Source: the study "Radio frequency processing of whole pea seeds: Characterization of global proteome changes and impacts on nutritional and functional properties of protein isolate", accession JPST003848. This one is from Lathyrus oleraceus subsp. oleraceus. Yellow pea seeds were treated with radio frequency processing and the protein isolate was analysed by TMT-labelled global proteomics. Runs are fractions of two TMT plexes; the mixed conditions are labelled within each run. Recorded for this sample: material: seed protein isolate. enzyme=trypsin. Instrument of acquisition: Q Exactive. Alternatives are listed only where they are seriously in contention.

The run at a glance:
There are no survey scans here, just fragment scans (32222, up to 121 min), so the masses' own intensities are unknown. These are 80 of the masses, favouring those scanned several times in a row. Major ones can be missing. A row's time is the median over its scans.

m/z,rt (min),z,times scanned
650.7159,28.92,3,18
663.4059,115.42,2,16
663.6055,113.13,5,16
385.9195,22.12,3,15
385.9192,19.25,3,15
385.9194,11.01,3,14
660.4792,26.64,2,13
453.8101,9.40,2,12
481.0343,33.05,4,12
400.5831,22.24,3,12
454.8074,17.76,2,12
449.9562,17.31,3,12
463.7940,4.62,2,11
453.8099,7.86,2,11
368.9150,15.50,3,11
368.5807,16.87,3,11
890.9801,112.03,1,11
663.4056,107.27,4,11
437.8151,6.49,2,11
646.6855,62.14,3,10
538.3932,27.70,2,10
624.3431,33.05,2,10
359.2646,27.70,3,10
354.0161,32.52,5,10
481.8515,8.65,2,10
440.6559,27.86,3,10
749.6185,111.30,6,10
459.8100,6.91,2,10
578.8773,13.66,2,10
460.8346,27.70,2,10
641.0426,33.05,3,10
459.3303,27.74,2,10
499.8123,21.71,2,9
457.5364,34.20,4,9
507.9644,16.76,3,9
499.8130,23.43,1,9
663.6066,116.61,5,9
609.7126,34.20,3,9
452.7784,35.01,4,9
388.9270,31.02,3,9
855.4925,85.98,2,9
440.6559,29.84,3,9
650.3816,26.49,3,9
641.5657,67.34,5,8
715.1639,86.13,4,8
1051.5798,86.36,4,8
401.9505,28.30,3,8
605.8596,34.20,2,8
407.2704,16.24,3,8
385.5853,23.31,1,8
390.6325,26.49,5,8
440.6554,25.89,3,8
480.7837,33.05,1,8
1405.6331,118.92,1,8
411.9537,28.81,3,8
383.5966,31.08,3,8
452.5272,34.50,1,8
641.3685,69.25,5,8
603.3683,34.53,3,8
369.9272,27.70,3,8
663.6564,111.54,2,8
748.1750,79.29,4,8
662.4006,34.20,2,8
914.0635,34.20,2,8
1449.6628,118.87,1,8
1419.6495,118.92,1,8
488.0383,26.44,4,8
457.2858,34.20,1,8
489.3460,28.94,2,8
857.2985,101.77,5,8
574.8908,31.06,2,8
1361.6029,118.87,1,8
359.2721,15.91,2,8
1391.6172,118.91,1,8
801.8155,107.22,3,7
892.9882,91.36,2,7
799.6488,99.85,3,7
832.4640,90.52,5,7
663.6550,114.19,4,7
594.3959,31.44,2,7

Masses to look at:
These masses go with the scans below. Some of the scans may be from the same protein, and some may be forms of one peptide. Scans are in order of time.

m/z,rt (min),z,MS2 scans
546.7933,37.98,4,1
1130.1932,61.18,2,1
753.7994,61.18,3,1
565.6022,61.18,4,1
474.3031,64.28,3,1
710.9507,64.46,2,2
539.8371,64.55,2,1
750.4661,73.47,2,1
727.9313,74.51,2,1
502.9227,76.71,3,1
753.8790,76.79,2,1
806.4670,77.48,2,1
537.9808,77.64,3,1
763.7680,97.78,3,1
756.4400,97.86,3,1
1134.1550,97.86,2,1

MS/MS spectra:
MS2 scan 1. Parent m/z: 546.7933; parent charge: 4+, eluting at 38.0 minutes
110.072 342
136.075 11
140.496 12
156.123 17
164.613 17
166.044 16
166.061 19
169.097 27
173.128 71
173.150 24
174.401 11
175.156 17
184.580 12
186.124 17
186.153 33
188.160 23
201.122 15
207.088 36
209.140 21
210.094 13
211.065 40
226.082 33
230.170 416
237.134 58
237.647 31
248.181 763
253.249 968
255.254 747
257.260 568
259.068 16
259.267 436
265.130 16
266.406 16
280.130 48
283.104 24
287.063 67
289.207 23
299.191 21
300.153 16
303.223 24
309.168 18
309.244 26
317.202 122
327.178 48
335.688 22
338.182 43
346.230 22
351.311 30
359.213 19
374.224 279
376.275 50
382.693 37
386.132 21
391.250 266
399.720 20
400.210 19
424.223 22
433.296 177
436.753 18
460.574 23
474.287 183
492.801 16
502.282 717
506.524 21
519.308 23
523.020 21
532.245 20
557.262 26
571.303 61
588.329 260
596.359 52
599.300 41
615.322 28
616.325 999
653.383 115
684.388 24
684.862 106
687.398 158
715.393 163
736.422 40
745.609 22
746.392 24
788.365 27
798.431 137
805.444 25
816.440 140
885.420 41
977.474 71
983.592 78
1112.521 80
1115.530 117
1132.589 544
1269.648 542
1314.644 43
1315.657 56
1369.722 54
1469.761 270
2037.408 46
Call: unidentified

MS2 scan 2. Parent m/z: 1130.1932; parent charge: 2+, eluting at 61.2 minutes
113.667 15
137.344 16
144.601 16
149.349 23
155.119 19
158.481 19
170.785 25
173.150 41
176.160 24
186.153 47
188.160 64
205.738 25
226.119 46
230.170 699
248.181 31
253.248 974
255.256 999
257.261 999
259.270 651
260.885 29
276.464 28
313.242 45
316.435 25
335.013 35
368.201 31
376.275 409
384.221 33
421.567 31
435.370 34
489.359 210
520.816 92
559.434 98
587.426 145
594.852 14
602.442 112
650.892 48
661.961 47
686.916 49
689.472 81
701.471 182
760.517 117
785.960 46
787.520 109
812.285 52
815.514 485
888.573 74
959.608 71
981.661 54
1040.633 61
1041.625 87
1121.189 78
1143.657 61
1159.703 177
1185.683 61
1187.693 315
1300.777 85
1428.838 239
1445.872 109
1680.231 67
Call: (tmt)-K(tmt)NNPQFLAGAASILK(tmt)
Assignment confidence: very high, 99%
Other possibilities: -
Protein: Cupin type-1 domain-containing protein (KIW84_076090, A0A9D4VX01)
Explained peaks: 376.275 y1 +K(tmt); 489.359 y2 +L; 602.442 y3 +I; 689.472 y4 +S; 760.517 y5 +A; 888.573 y7 +GA; 959.608 y8 +A; 587.426 b1 +(tmt)-K(tmt); 701.471 b2 +N; 815.514 b3 +N; 1040.633 b5 +PQ; 1187.693 b6 +F; 1300.777 b7 +L; 650.892 b7 2+; 1428.838 b9 +AG; 785.960 b11 2+ +AA; 559.434 a1; 787.520 a3; 1159.703 a6; 1121.189 p-H2O 2+; 230.170 whole tag

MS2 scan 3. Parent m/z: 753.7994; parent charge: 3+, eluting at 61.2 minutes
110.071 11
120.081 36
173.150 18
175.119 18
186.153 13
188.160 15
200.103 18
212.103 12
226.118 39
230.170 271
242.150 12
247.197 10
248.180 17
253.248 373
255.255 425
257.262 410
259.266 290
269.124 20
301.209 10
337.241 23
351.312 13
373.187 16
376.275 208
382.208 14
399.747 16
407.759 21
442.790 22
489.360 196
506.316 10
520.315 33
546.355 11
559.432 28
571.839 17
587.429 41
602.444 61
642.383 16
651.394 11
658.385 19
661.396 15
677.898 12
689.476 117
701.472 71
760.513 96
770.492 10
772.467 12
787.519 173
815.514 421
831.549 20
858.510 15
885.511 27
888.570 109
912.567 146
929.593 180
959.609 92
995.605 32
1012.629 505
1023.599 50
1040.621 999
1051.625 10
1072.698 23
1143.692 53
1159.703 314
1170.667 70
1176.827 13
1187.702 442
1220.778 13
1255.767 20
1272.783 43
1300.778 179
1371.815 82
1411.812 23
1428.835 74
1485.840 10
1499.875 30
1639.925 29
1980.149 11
The same neutral mass as scan 2, in a different charge state and at about the same time. Recurring here: that scan's b9, y1, y2, y3, y4, y5, y7 and y8.
Call: (tmt)-K(tmt)NNPQFLAGAASILK(tmt)
Assignment confidence: very high, 99%
Other possibilities: -
Protein: Cupin type-1 domain-containing protein (KIW84_076090, A0A9D4VX01)
Explained peaks: 376.275 y1 +K(tmt); 489.360 y2 +L; 602.444 y3 +I; 689.476 y4 +S; 760.513 y5 +A; 831.549 y6 +A; 888.570 y7 +G; 959.609 y8 +A; 1072.698 y9 +L; 587.429 b1 +(tmt)-K(tmt); 701.472 b2 +N; 815.514 b3 +N; 912.567 b4 +P; 1040.621 b5 +Q; 1187.702 b6 +F; 1300.778 b7 +L; 1371.815 b8 +A; 1428.835 b9 +G; 1499.875 b10 +A; 399.747 b3-NH3 2+; 1023.599 b5-NH3; 1170.667 b6-NH3; 642.383 b7-NH3 2+; 677.898 b8-NH3 2+; 1411.812 b9-NH3; 1639.925 b12-H2O; 559.432 a1; 787.519 a3; 1012.629 a5; 1159.703 a6; 1272.783 a7; 200.103 int. AGA; 212.103 int. NP; 226.118 int. PQ; 242.150 int. LAG; 373.187 int. PQF; 120.081 F immonium; 230.170 whole tag

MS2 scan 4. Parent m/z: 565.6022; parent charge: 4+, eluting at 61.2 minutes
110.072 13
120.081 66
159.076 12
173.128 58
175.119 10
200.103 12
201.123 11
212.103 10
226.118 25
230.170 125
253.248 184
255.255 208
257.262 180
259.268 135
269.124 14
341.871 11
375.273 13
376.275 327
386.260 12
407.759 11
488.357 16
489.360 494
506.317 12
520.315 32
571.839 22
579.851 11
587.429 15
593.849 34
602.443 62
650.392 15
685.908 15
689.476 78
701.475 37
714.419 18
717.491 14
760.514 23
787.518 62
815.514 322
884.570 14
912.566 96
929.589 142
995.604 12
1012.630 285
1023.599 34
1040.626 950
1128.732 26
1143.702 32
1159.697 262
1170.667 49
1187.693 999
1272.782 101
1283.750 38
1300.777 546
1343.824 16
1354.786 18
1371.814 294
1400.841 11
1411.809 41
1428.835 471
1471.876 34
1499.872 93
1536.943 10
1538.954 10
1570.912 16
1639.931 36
Same neutral mass as scan 3, at another charge and at about the same time. Shared peaks include that scan's b8, b9, b10, y1, y2, y3, y4 and y5.
Call: (tmt)-K(tmt)NNPQFLAGAASILK(tmt)
Assignment confidence: very high, 99%
Other possibilities: -
Protein: Cupin type-1 domain-containing protein (KIW84_076090, A0A9D4VX01)
Explained peaks: 376.275 y1 +K(tmt); 489.360 y2 +L; 602.443 y3 +I; 689.476 y4 +S; 760.514 y5 +A; 587.429 b1 +(tmt)-K(tmt); 701.475 b2 +N; 815.514 b3 +N; 912.566 b4 +P; 1040.626 b5 +Q; 1187.693 b6 +F; 1300.777 b7 +L; 1371.814 b8 +A; 1428.835 b9 +G; 1499.872 b10 +A; 1570.912 b11 +A; 1023.599 b5-NH3; 1170.667 b6-NH3; 1283.750 b7-NH3; 1354.786 b8-NH3; 1411.809 b9-NH3; 1639.931 b12-H2O; 787.518 a3; 884.570 a4; 1012.630 a5; 1159.697 a6; 1272.782 a7; 1343.824 a8; 1400.841 a9; 1471.876 a10; 159.076 int. AS; 173.128 int. SI-CO; 200.103 int. AGA; 201.123 int. SI; 212.103 int. NP; 226.118 int. PQ; 120.081 F immonium; 230.170 whole tag

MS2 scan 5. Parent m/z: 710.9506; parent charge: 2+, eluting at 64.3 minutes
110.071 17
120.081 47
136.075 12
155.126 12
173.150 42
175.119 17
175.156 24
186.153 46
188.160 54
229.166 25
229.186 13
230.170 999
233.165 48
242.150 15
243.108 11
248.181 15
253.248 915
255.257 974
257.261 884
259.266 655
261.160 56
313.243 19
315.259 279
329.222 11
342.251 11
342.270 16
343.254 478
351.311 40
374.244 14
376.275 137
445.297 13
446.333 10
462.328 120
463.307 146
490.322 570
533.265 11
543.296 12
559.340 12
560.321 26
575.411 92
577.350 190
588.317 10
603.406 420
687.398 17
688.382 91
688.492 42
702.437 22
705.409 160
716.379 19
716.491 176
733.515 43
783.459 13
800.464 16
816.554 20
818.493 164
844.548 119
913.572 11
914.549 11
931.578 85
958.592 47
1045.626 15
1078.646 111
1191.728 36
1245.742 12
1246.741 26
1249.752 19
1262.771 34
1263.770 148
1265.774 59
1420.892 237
Call: (tmt)-LFLLQNSK(tmt)
Assignment confidence: very high, 99%
Other possibilities: -
Protein: Cupin type-1 domain-containing protein (KIW84_076090, A0A9D4VX01)
Explained peaks: 376.275 y1 +K(tmt); 463.307 y2 +S; 577.350 y3 +N; 705.409 y4 +Q; 818.493 y5 +L; 931.578 y6 +L; 1078.646 y7 +F; 343.254 b1 +(tmt)-L; 490.322 b2 +F; 603.406 b3 +L; 716.491 b4 +L; 844.548 b5 +Q; 958.592 b6 +N; 1045.626 b7 +S; 445.297 y2-H2O; 559.340 y3-H2O; 560.321 y3-NH3; 687.398 y4-H2O; 688.382 y4-NH3; 913.572 y6-H2O; 914.549 y6-NH3; 315.259 a1; 462.328 a2; 575.411 a3; 688.492 a4; 816.554 a5; 702.437 p-NH3 2+; 1420.892 p; 374.244 int. FLL; 120.081 F immonium; 230.170 whole tag

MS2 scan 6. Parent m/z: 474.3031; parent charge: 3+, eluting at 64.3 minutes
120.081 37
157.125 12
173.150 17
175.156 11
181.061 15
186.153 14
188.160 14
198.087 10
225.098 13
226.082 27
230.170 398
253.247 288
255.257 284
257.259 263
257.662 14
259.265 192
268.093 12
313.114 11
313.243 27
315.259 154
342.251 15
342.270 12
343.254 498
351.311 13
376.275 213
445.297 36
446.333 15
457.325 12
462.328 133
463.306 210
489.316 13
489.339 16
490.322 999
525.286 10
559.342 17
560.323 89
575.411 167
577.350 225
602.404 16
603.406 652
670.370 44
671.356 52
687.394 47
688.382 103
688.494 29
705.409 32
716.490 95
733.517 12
Same neutral mass as scan 5, at another charge and at about the same time. Shared peaks include that scan's b1, b2, b3, b4, y1, y2, y3 and y4.
Call: (tmt)-LFLLQNSK(tmt)
Assignment confidence: very high, 99%
Other possibilities: -
Protein: Cupin type-1 domain-containing protein (KIW84_076090, A0A9D4VX01)
Explained peaks: 376.275 y1 +K(tmt); 463.306 y2 +S; 577.350 y3 +N; 705.409 y4 +Q; 343.254 b1 +(tmt)-L; 490.322 b2 +F; 603.406 b3 +L; 716.490 b4 +L; 445.297 y2-H2O; 559.342 y3-H2O; 560.323 y3-NH3; 687.394 y4-H2O; 688.382 y4-NH3; 315.259 a1; 462.328 a2; 575.411 a3; 688.494 a4; 120.081 F immonium; 230.170 whole tag

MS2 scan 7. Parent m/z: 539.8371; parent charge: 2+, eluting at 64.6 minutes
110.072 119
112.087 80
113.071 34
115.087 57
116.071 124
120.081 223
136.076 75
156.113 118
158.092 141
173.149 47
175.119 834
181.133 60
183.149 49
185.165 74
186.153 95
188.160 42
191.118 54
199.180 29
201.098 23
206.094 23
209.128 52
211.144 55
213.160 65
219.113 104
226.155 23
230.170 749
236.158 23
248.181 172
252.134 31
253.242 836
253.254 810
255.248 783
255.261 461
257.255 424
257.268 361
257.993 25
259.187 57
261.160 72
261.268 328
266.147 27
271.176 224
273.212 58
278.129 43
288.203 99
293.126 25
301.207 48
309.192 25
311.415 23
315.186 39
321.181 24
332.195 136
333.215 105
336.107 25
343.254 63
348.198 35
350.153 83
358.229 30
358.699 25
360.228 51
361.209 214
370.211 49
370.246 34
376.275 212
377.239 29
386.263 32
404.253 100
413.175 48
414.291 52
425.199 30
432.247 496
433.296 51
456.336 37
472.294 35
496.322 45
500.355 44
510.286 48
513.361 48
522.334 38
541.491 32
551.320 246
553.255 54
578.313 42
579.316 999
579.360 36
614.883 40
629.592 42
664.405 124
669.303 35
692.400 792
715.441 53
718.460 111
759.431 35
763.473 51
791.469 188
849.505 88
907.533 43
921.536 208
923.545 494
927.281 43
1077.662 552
Call: (tmt)-MAFLVIR
Assignment confidence: very high, 99%
Other possibilities: -
Protein: aspartate--tRNA ligase (KIW84_060721, A0A9D4W273)
Explained peaks: 175.119 y1 +R; 288.203 y2 +I; 500.355 y4 +LV; 718.460 y6 +AF; 361.209 b1 +(tmt)-M; 432.247 b2 +A; 579.316 b3 +F; 692.400 b4 +L; 791.469 b5 +V; 158.092 y1-NH3; 271.176 y2-NH3; 370.246 y3-NH3; 333.215 a1; 404.253 a2; 551.320 a3; 664.405 a4; 763.473 a5; 332.195 int. AFL; 360.228 int. FLV; 112.087 R-NH3 immonium; 120.081 F immonium; 230.170 whole tag

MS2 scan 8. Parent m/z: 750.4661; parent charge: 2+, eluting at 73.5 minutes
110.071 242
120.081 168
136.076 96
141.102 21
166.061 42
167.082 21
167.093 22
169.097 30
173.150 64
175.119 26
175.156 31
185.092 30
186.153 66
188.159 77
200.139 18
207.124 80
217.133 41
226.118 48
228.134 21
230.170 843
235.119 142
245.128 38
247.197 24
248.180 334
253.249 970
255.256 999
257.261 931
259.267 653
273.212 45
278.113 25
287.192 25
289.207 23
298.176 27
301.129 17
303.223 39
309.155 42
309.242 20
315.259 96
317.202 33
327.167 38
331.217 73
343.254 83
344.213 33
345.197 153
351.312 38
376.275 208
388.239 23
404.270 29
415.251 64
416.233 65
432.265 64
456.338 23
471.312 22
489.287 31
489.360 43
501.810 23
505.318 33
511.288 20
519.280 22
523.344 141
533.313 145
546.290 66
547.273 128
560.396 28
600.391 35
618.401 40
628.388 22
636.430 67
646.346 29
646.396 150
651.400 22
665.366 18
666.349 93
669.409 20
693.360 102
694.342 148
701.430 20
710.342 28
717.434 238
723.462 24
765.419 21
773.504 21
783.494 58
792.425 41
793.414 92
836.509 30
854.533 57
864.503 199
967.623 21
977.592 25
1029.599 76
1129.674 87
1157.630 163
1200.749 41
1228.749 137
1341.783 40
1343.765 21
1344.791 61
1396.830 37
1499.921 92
Call: (tmt)-TTTLAFIFK(tmt)
Assignment confidence: very high, 99%
Other possibilities: -
Protein: Proteasome subunit beta (KIW84_054048, A0A9D5AE16)
Explained peaks: 376.275 y1 +K(tmt); 523.344 y2 +F; 636.430 y3 +I; 783.494 y4 +F; 854.533 y5 +A; 967.623 y6 +L; 331.217 b1 +(tmt)-T; 432.265 b2 +T; 533.313 b3 +T; 646.396 b4 +L; 717.434 b5 +A; 864.503 b6 +F; 977.592 b7 +I; 628.388 b4-H2O; 303.223 a1; 404.270 a2; 505.318 a3; 618.401 a4; 836.509 a6; 1499.921 p; 120.081 F immonium; 230.170 whole tag

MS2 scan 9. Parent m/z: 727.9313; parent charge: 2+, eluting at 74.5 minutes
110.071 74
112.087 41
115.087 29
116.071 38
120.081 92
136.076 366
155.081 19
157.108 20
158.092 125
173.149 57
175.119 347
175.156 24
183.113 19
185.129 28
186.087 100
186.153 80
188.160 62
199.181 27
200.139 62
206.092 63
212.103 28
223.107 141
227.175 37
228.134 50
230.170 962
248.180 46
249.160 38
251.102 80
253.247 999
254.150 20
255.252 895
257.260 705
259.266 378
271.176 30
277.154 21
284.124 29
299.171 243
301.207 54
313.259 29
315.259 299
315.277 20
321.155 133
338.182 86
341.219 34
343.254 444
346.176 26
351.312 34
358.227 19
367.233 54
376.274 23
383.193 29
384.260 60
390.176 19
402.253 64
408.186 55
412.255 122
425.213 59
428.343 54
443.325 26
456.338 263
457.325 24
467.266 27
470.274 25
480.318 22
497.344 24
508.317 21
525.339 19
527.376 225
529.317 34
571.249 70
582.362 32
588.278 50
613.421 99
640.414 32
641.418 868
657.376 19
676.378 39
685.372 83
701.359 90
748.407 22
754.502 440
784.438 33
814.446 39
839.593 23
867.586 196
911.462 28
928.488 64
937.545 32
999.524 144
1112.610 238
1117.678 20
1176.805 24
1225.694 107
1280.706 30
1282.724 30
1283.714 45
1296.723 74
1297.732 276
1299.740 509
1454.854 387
Call: (tmt)-LLANILYSYR
Assignment confidence: very high, 99%
Other possibilities: -
Protein: Proteasome subunit beta (KIW84_054048, A0A9D5AE16)
Explained peaks: 175.119 y1 +R; 338.182 y2 +Y; 425.213 y3 +S; 588.278 y4 +Y; 701.359 y5 +L; 814.446 y6 +I; 928.488 y7 +N; 999.524 y8 +A; 1112.610 y9 +L; 343.254 b1 +(tmt)-L; 456.338 b2 +L; 527.376 b3 +A; 641.418 b4 +N; 754.502 b5 +I; 867.586 b6 +L; 1117.678 b8 +YS; 157.108 y1-H2O; 158.092 y1-NH3; 321.155 y2-NH3; 408.186 y3-NH3; 571.249 y4-NH3; 911.462 y7-NH3; 315.259 a1; 428.343 a2; 613.421 a4; 839.593 a6; 1454.854 p; 299.171 int. LAN; 341.219 int. NIL; 412.255 int. LANI; 112.087 R-NH3 immonium; 136.076 Y immonium; 230.170 whole tag

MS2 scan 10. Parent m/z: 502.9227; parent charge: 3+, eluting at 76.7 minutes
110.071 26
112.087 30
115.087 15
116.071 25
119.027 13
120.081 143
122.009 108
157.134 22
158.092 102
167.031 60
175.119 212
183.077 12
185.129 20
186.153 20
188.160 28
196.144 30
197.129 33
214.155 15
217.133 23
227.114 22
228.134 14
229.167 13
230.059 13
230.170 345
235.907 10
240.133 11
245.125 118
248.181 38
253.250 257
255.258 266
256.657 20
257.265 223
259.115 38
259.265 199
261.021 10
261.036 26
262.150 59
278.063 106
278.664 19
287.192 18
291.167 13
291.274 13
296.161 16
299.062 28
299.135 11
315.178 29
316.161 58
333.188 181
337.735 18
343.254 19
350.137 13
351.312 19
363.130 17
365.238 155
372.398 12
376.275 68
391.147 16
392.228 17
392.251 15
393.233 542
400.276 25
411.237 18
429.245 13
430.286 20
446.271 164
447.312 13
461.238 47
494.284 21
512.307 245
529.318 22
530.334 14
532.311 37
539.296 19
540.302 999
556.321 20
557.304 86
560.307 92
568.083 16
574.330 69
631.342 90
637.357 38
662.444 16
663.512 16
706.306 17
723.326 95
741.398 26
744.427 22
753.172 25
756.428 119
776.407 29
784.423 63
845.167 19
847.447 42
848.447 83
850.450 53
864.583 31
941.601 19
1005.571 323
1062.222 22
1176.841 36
Call: [+229.1629]-YFPFC[+45.9877]QIASR
Assignment confidence: high, 90%
Other possibilities: -
Protein: Cupin type-1 domain-containing protein (KIW84_076090, A0A9D4VX01)
Explained peaks: 175.119 y1 +R; 262.150 y2 +S; 333.188 y3 +A; 446.271 y4 +I; 574.330 y5 +Q; 723.326 y6 +C[+45.9877]; 393.233 b1 +[+229.1629]-Y; 540.302 b2 +F; 637.357 b3 +P; 784.423 b4 +F; 158.092 y1-NH3; 245.125 y2-NH3; 315.178 y3-H2O; 316.161 y3-NH3; 429.245 y4-NH3; 556.321 y5-H2O; 557.304 y5-NH3; 278.664 y5-H2O 2+; 706.306 y6-NH3; 365.238 a1; 512.307 a2; 756.428 a4; 157.134 int. IA-CO; 185.129 int. IA; 278.063 int. C[+45.9877]Q; 391.147 int. C[+45.9877]QI; 112.087 R-NH3 immonium; 120.081 F immonium; 230.170 whole tag

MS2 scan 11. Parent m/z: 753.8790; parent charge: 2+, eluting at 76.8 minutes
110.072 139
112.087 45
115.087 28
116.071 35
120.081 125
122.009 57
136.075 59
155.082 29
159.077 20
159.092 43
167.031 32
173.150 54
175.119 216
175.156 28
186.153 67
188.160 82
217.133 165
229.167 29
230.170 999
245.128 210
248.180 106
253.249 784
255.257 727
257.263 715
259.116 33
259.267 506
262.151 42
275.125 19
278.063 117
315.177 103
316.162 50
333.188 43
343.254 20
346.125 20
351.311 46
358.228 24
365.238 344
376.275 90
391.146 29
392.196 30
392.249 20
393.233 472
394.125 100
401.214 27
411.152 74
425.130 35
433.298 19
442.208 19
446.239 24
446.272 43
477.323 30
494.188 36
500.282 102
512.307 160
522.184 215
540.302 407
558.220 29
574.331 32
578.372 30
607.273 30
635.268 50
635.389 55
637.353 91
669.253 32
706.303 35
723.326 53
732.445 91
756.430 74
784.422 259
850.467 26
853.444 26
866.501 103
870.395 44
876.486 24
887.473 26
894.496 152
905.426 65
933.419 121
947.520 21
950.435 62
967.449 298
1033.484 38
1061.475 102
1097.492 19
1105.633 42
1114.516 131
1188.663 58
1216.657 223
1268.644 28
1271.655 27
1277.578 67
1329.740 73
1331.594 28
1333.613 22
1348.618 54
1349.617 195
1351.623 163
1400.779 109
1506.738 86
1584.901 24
The same neutral mass as scan 10, in a different charge state and at about the same time. Recurring here: scan 10's b3, b4, y1, y2, y3, y4, y5 and y6.
Call: [+229.1629]-YFPFC[+45.9877]QIASR
Assignment confidence: high, 90%
Other possibilities: -
Protein: Cupin type-1 domain-containing protein (KIW84_076090, A0A9D4VX01)
Explained peaks: 175.119 y1 +R; 262.151 y2 +S; 333.188 y3 +A; 446.272 y4 +I; 574.331 y5 +Q; 723.326 y6 +C[+45.9877]; 870.395 y7 +F; 967.449 y8 +P; 1114.516 y9 +F; 393.233 b1 +[+229.1629]-Y; 540.302 b2 +F; 637.353 b3 +P; 784.422 b4 +F; 933.419 b5 +C[+45.9877]; 1061.475 b6 +Q; 315.177 y3-H2O; 316.162 y3-NH3; 706.303 y6-NH3; 1097.492 y9-NH3; 365.238 a1; 512.307 a2; 756.430 a4; 905.426 a5; 1033.484 a6; 1506.738 p; 391.146 int. C[+45.9877]QI; 392.196 int. FPF; 394.125 int. PFC[+45.9877]; 425.130 int. FC[+45.9877]Q; 522.184 int. PFC[+45.9877]Q; 635.268 int. PFC[+45.9877]QI; 112.087 R-NH3 immonium; 120.081 F immonium; 136.075 Y immonium; 230.170 whole tag

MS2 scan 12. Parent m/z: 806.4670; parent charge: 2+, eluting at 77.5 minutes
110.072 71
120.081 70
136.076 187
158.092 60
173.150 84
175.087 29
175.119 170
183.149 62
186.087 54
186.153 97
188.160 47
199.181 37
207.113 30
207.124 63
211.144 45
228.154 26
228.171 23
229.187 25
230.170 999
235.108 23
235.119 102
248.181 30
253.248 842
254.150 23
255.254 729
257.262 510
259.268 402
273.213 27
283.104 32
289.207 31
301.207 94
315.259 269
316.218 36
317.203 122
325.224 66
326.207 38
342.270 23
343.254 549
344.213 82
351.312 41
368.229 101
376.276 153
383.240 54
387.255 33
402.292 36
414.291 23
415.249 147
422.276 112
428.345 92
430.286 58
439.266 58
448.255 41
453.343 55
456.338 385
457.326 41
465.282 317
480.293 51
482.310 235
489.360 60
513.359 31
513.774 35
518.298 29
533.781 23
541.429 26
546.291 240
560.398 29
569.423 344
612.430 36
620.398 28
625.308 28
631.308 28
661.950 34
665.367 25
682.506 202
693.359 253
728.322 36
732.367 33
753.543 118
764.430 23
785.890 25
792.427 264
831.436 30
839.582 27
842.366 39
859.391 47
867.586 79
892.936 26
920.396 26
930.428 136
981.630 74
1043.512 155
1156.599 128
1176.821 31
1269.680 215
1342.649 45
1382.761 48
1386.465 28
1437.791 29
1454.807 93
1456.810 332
Call: [+229.1629]-LIIIANNC[+45.9877]PPLR
Assignment confidence: high, 90%
Other possibilities: -
Protein: 60S ribosomal protein L30 (KIW84_035760, A7X6P5)
Explained peaks: 175.119 y1 +R; 482.310 y4 +PPL; 631.308 y5 +C[+45.9877]; 859.391 y7 +NN; 930.428 y8 +A; 1043.512 y9 +I; 1156.599 y10 +I; 1269.680 y11 +I; 343.254 b1 +[+229.1629]-L; 456.338 b2 +I; 569.423 b3 +I; 682.506 b4 +I; 753.543 b5 +A; 867.586 b6 +N; 981.630 b7 +N; 158.092 y1-NH3; 368.229 y3-NH3; 465.282 y4-NH3; 728.322 y6-NH3; 842.366 y7-NH3; 315.259 a1; 428.345 a2; 541.429 a3; 230.170 whole tag

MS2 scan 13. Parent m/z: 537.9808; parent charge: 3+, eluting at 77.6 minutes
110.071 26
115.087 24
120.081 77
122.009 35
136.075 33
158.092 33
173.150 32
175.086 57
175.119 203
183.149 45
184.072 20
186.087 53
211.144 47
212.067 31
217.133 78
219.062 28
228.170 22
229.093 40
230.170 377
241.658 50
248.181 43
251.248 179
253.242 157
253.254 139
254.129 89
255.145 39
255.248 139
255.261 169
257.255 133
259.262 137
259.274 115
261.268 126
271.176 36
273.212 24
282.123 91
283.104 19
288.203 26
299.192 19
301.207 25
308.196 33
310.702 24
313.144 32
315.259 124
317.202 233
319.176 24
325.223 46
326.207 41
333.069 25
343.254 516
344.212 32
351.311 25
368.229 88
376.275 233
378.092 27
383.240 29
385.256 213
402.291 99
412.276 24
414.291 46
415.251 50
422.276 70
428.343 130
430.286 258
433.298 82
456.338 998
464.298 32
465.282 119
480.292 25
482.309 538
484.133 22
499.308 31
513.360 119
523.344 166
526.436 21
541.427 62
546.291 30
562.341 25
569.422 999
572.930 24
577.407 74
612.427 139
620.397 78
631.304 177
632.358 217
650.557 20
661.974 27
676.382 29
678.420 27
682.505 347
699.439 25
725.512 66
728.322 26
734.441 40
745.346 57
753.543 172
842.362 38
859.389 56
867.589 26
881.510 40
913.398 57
The same neutral mass as scan 12, in a different charge state and at about the same time. Recurring here: scan 12's b3, b4, b5, b6, y1, y4, y5 and y7.
Call: [+229.1629]-LIIIANNC[+45.9877]PPLR
Assignment confidence: high, 90%
Other possibilities: -
Protein: 60S ribosomal protein L30 (KIW84_035760, A7X6P5)
Explained peaks: 175.119 y1 +R; 288.203 y2 +L; 385.256 y3 +P; 482.309 y4 +P; 241.658 y4 2+; 631.304 y5 +C[+45.9877]; 745.346 y6 +N; 859.389 y7 +N; 343.254 b1 +[+229.1629]-L; 456.338 b2 +I; 569.422 b3 +I; 682.505 b4 +I; 753.543 b5 +A; 867.589 b6 +N; 158.092 y1-NH3; 271.176 y2-NH3; 368.229 y3-NH3; 464.298 y4-H2O; 465.282 y4-NH3; 728.322 y6-NH3; 842.362 y7-NH3; 913.398 y8-NH3; 315.259 a1; 428.343 a2; 541.427 a3; 183.149 int. PL-CO; 186.087 int. AN; 211.144 int. PL; 229.093 int. NN; 308.196 int. PPL; 378.092 int. NNC[+45.9877]; 230.170 whole tag

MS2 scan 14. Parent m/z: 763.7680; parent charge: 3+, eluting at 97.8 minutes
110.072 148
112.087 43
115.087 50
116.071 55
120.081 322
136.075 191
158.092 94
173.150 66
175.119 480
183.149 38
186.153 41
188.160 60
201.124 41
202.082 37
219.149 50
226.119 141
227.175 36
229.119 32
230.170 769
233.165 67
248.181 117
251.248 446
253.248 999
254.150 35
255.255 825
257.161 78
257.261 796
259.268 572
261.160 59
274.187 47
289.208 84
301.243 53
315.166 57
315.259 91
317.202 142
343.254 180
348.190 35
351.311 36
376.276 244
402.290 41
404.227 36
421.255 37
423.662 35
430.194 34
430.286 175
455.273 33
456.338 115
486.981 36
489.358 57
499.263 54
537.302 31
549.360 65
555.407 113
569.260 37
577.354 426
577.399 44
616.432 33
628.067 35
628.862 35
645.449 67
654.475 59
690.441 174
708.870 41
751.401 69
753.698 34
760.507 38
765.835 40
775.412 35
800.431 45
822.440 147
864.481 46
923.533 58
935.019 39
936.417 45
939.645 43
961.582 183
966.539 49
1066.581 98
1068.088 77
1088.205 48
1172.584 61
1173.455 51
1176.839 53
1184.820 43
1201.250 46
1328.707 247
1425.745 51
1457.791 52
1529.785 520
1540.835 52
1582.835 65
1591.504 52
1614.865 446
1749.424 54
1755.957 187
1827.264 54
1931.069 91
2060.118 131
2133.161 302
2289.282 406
Call: (tmt)-SLFIPQYLDSNLIIFVR and a sodium ion in place of a proton (+21.982 Da), position not fixed by the fragments
Assignment confidence: high, 90%
Other possibilities: -
Protein: Cupin type-1 domain-containing protein (KIW84_076090, A0A9D4VX01)
Explained peaks: 175.119 y1 +R; 274.187 y2 +V; 421.255 y3 +F; 760.507 y6 +LII; 961.582 y8 +SN; 800.431 y13 2+; 317.202 b1 +(tmt)-S; 430.286 b2 +L; 577.354 b3 +F; 690.441 b4 +I; 1328.707 b9; 1529.785 b11 +SN; 1755.957 b13 +LI; 158.092 y1-NH3; 257.161 y2-NH3; 404.227 y3-NH3; 1582.835 y13-NH3; 289.208 a1; 402.290 a2; 549.360 a3; 2289.282 p; 315.166 int. SNL; 112.087 R-NH3 immonium; 120.081 F immonium; 136.075 Y immonium; 230.170 whole tag

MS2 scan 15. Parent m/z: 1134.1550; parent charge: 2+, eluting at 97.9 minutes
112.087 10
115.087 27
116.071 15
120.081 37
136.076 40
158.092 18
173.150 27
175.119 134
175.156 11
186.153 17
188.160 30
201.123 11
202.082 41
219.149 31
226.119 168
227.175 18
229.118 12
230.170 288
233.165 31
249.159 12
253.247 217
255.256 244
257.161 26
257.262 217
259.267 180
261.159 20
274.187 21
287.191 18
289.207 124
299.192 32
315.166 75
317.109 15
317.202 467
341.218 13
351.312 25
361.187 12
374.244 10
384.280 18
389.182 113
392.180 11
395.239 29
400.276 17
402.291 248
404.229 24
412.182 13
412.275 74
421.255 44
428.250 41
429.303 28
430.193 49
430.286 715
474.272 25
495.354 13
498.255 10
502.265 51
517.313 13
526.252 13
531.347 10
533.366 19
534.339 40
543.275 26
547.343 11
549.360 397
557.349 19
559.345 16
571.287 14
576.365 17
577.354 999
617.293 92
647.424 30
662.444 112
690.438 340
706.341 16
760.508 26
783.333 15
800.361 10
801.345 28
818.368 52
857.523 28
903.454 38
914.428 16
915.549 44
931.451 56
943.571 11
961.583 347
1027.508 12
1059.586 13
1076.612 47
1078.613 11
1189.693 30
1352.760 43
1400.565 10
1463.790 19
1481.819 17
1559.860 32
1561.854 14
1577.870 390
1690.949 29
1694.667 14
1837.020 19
Against scan 14, the neutral mass is about 21.99 Da lighter. Recurring here: that scan's b2, b3, b4, y1, y2, y3, y6 and y8.
Call: (tmt)-SLFIPQYLDSNLIIFVR
Assignment confidence: very high, 99%
Other possibilities: -
Protein: Cupin type-1 domain-containing protein (KIW84_076090, A0A9D4VX01)
Explained peaks: 175.119 y1 +R; 274.187 y2 +V; 421.255 y3 +F; 534.339 y4 +I; 647.424 y5 +I; 760.508 y6 +L; 961.583 y8 +SN; 1076.612 y9 +D; 1189.693 y10 +L; 1352.760 y11 +Y; 1577.870 y13 +PQ; 1690.949 y14 +I; 317.202 b1 +(tmt)-S; 430.286 b2 +L; 577.354 b3 +F; 690.438 b4 +I; 915.549 b6 +PQ; 1078.613 b7 +Y; 158.092 y1-NH3; 257.161 y2-NH3; 404.229 y3-NH3; 517.313 y4-NH3; 857.523 y7-NH3; 943.571 y8-H2O; 1059.586 y9-NH3; 1463.790 y12-NH3; 1559.860 y13-H2O; 412.275 b2-H2O; 559.345 b3-H2O; 289.207 a1; 402.291 a2; 549.360 a3; 662.444 a4; 201.123 int. LD-CO; 202.082 int. SN; 226.119 int. PQ; 227.175 int. LI; 229.118 int. LD; 233.165 int. LF-CO; 261.159 int. LF; 315.166 int. SNL; 317.109 int. DSN; 341.218 int. NLI; 374.244 int. LFI; 389.182 int. PQY; 392.180 int. YLD; 428.250 int. SNLI; 430.193 int. LDSN; 502.265 int. IPQY; 617.293 int. PQYLD; 112.087 R-NH3 immonium; 120.081 F immonium; 136.076 Y immonium; 230.170 whole tag

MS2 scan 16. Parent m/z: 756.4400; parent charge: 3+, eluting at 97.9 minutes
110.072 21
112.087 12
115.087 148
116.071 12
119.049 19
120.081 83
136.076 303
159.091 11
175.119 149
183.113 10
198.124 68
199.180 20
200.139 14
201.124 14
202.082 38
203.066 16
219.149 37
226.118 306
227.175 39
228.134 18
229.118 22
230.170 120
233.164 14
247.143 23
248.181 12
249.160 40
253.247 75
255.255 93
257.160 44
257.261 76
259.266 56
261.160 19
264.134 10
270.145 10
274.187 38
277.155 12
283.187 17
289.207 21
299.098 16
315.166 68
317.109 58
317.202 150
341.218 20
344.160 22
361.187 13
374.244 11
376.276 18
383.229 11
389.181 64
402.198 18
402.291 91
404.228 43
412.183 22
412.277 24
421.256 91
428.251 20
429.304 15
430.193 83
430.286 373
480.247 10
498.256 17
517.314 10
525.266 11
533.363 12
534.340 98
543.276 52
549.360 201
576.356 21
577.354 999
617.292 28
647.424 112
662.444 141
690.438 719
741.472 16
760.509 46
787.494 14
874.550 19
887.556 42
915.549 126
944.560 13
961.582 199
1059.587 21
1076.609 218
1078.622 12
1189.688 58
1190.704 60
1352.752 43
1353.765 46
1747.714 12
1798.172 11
Same neutral mass as scan 15, in a different charge state and at about the same time. Shared peaks include that scan's y3, y4, y5, y6, y8, y9, y10 and y11.
Call: (tmt)-SLFIPQYLDSNLIIFVR
Assignment confidence: very high, 99%
Other possibilities: -
Protein: Cupin type-1 domain-containing protein (KIW84_076090, A0A9D4VX01)
Explained peaks: 175.119 y1 +R; 274.187 y2 +V; 421.256 y3 +F; 534.340 y4 +I; 647.424 y5 +I; 760.509 y6 +L; 874.550 y7 +N; 961.582 y8 +S; 1076.609 y9 +D; 1189.688 y10 +L; 1352.752 y11 +Y; 317.202 b1 +(tmt)-S; 430.286 b2 +L; 577.354 b3 +F; 690.438 b4 +I; 787.494 b5 +P; 915.549 b6 +Q; 1078.622 b7 +Y; 257.160 y2-NH3; 404.228 y3-NH3; 517.314 y4-NH3; 944.560 y8-NH3; 1059.587 y9-NH3; 412.277 b2-H2O; 289.207 a1; 402.291 a2; 549.360 a3; 662.444 a4; 887.556 a6; 198.124 int. PQ-CO; 199.180 int. LI-CO; 200.139 int. NL-CO; 201.124 int. LD-CO; 202.082 int. SN; 203.066 int. DS; 219.149 int. FV-CO; 226.118 int. PQ; 227.175 int. LI; 228.134 int. NL; 229.118 int. LD; 233.164 int. LF-CO; 247.143 int. FV; 249.160 int. YL-CO; 261.160 int. LF; 277.155 int. YL; 299.098 int. DSN-H2O; 315.166 int. SNL; 317.109 int. DSN; 341.218 int. NLI; 374.244 int. LFI; 389.181 int. PQY; 428.251 int. SNLI; 430.193 int. LDSN; 617.292 int. PQYLD; 112.087 R-NH3 immonium; 120.081 F immonium; 136.076 Y immonium; 230.170 whole tag; 1353.765 y11 isotope

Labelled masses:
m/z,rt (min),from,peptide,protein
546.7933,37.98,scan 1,no label,-
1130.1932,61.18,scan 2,(tmt)-K(tmt)NNPQFLAGAASILK(tmt),Cupin type-1 domain-containing protein (A0A9D4VX01)
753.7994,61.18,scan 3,(tmt)-K(tmt)NNPQFLAGAASILK(tmt),Cupin type-1 domain-containing protein (A0A9D4VX01)
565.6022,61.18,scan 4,(tmt)-K(tmt)NNPQFLAGAASILK(tmt),Cupin type-1 domain-containing protein (A0A9D4VX01)
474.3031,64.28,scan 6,(tmt)-LFLLQNSK(tmt),Cupin type-1 domain-containing protein (A0A9D4VX01)
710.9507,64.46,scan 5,(tmt)-LFLLQNSK(tmt),Cupin type-1 domain-containing protein (A0A9D4VX01)
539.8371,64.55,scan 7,(tmt)-MAFLVIR,aspartate--tRNA ligase (A0A9D4W273)
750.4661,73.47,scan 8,(tmt)-TTTLAFIFK(tmt),Proteasome subunit beta (A0A9D5AE16)
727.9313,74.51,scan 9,(tmt)-LLANILYSYR,Proteasome subunit beta (A0A9D5AE16)
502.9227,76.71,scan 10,[+229.1629]-YFPFC[+45.9877]QIASR,Cupin type-1 domain-containing protein (A0A9D4VX01)
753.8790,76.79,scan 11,[+229.1629]-YFPFC[+45.9877]QIASR,Cupin type-1 domain-containing protein (A0A9D4VX01)
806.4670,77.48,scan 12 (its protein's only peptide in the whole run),[+229.1629]-LIIIANNC[+45.9877]PPLR,60S ribosomal protein L30 (A7X6P5) (rests on one peptide)
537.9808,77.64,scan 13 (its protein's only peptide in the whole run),[+229.1629]-LIIIANNC[+45.9877]PPLR,60S ribosomal protein L30 (A7X6P5) (rests on one peptide)
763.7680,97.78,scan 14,"(tmt)-SLFIPQYLDSNLIIFVR and a sodium ion in place of a proton (+21.982 Da), position not fixed by the fragments",Cupin type-1 domain-containing protein (A0A9D4VX01)
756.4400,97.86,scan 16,(tmt)-SLFIPQYLDSNLIIFVR,Cupin type-1 domain-containing protein (A0A9D4VX01)
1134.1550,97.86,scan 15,(tmt)-SLFIPQYLDSNLIIFVR,Cupin type-1 domain-containing protein (A0A9D4VX01)

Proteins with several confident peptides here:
- Scans 2, 3, 4, 5, 6, 10, 11, 14, 15 and 16: 4 peptides of Cupin type-1 domain-containing protein (KIW84_076090, A0A9D4VX01). These scans cover residues 9-16, 52-68, 344-353 and 368-382 of its 454 residues.
- Scans 8 and 9: 2 peptides of Proteasome subunit beta (KIW84_054048, A0A9D5AE16). These scans cover residues 56-64 and 137-146 of its 272 residues.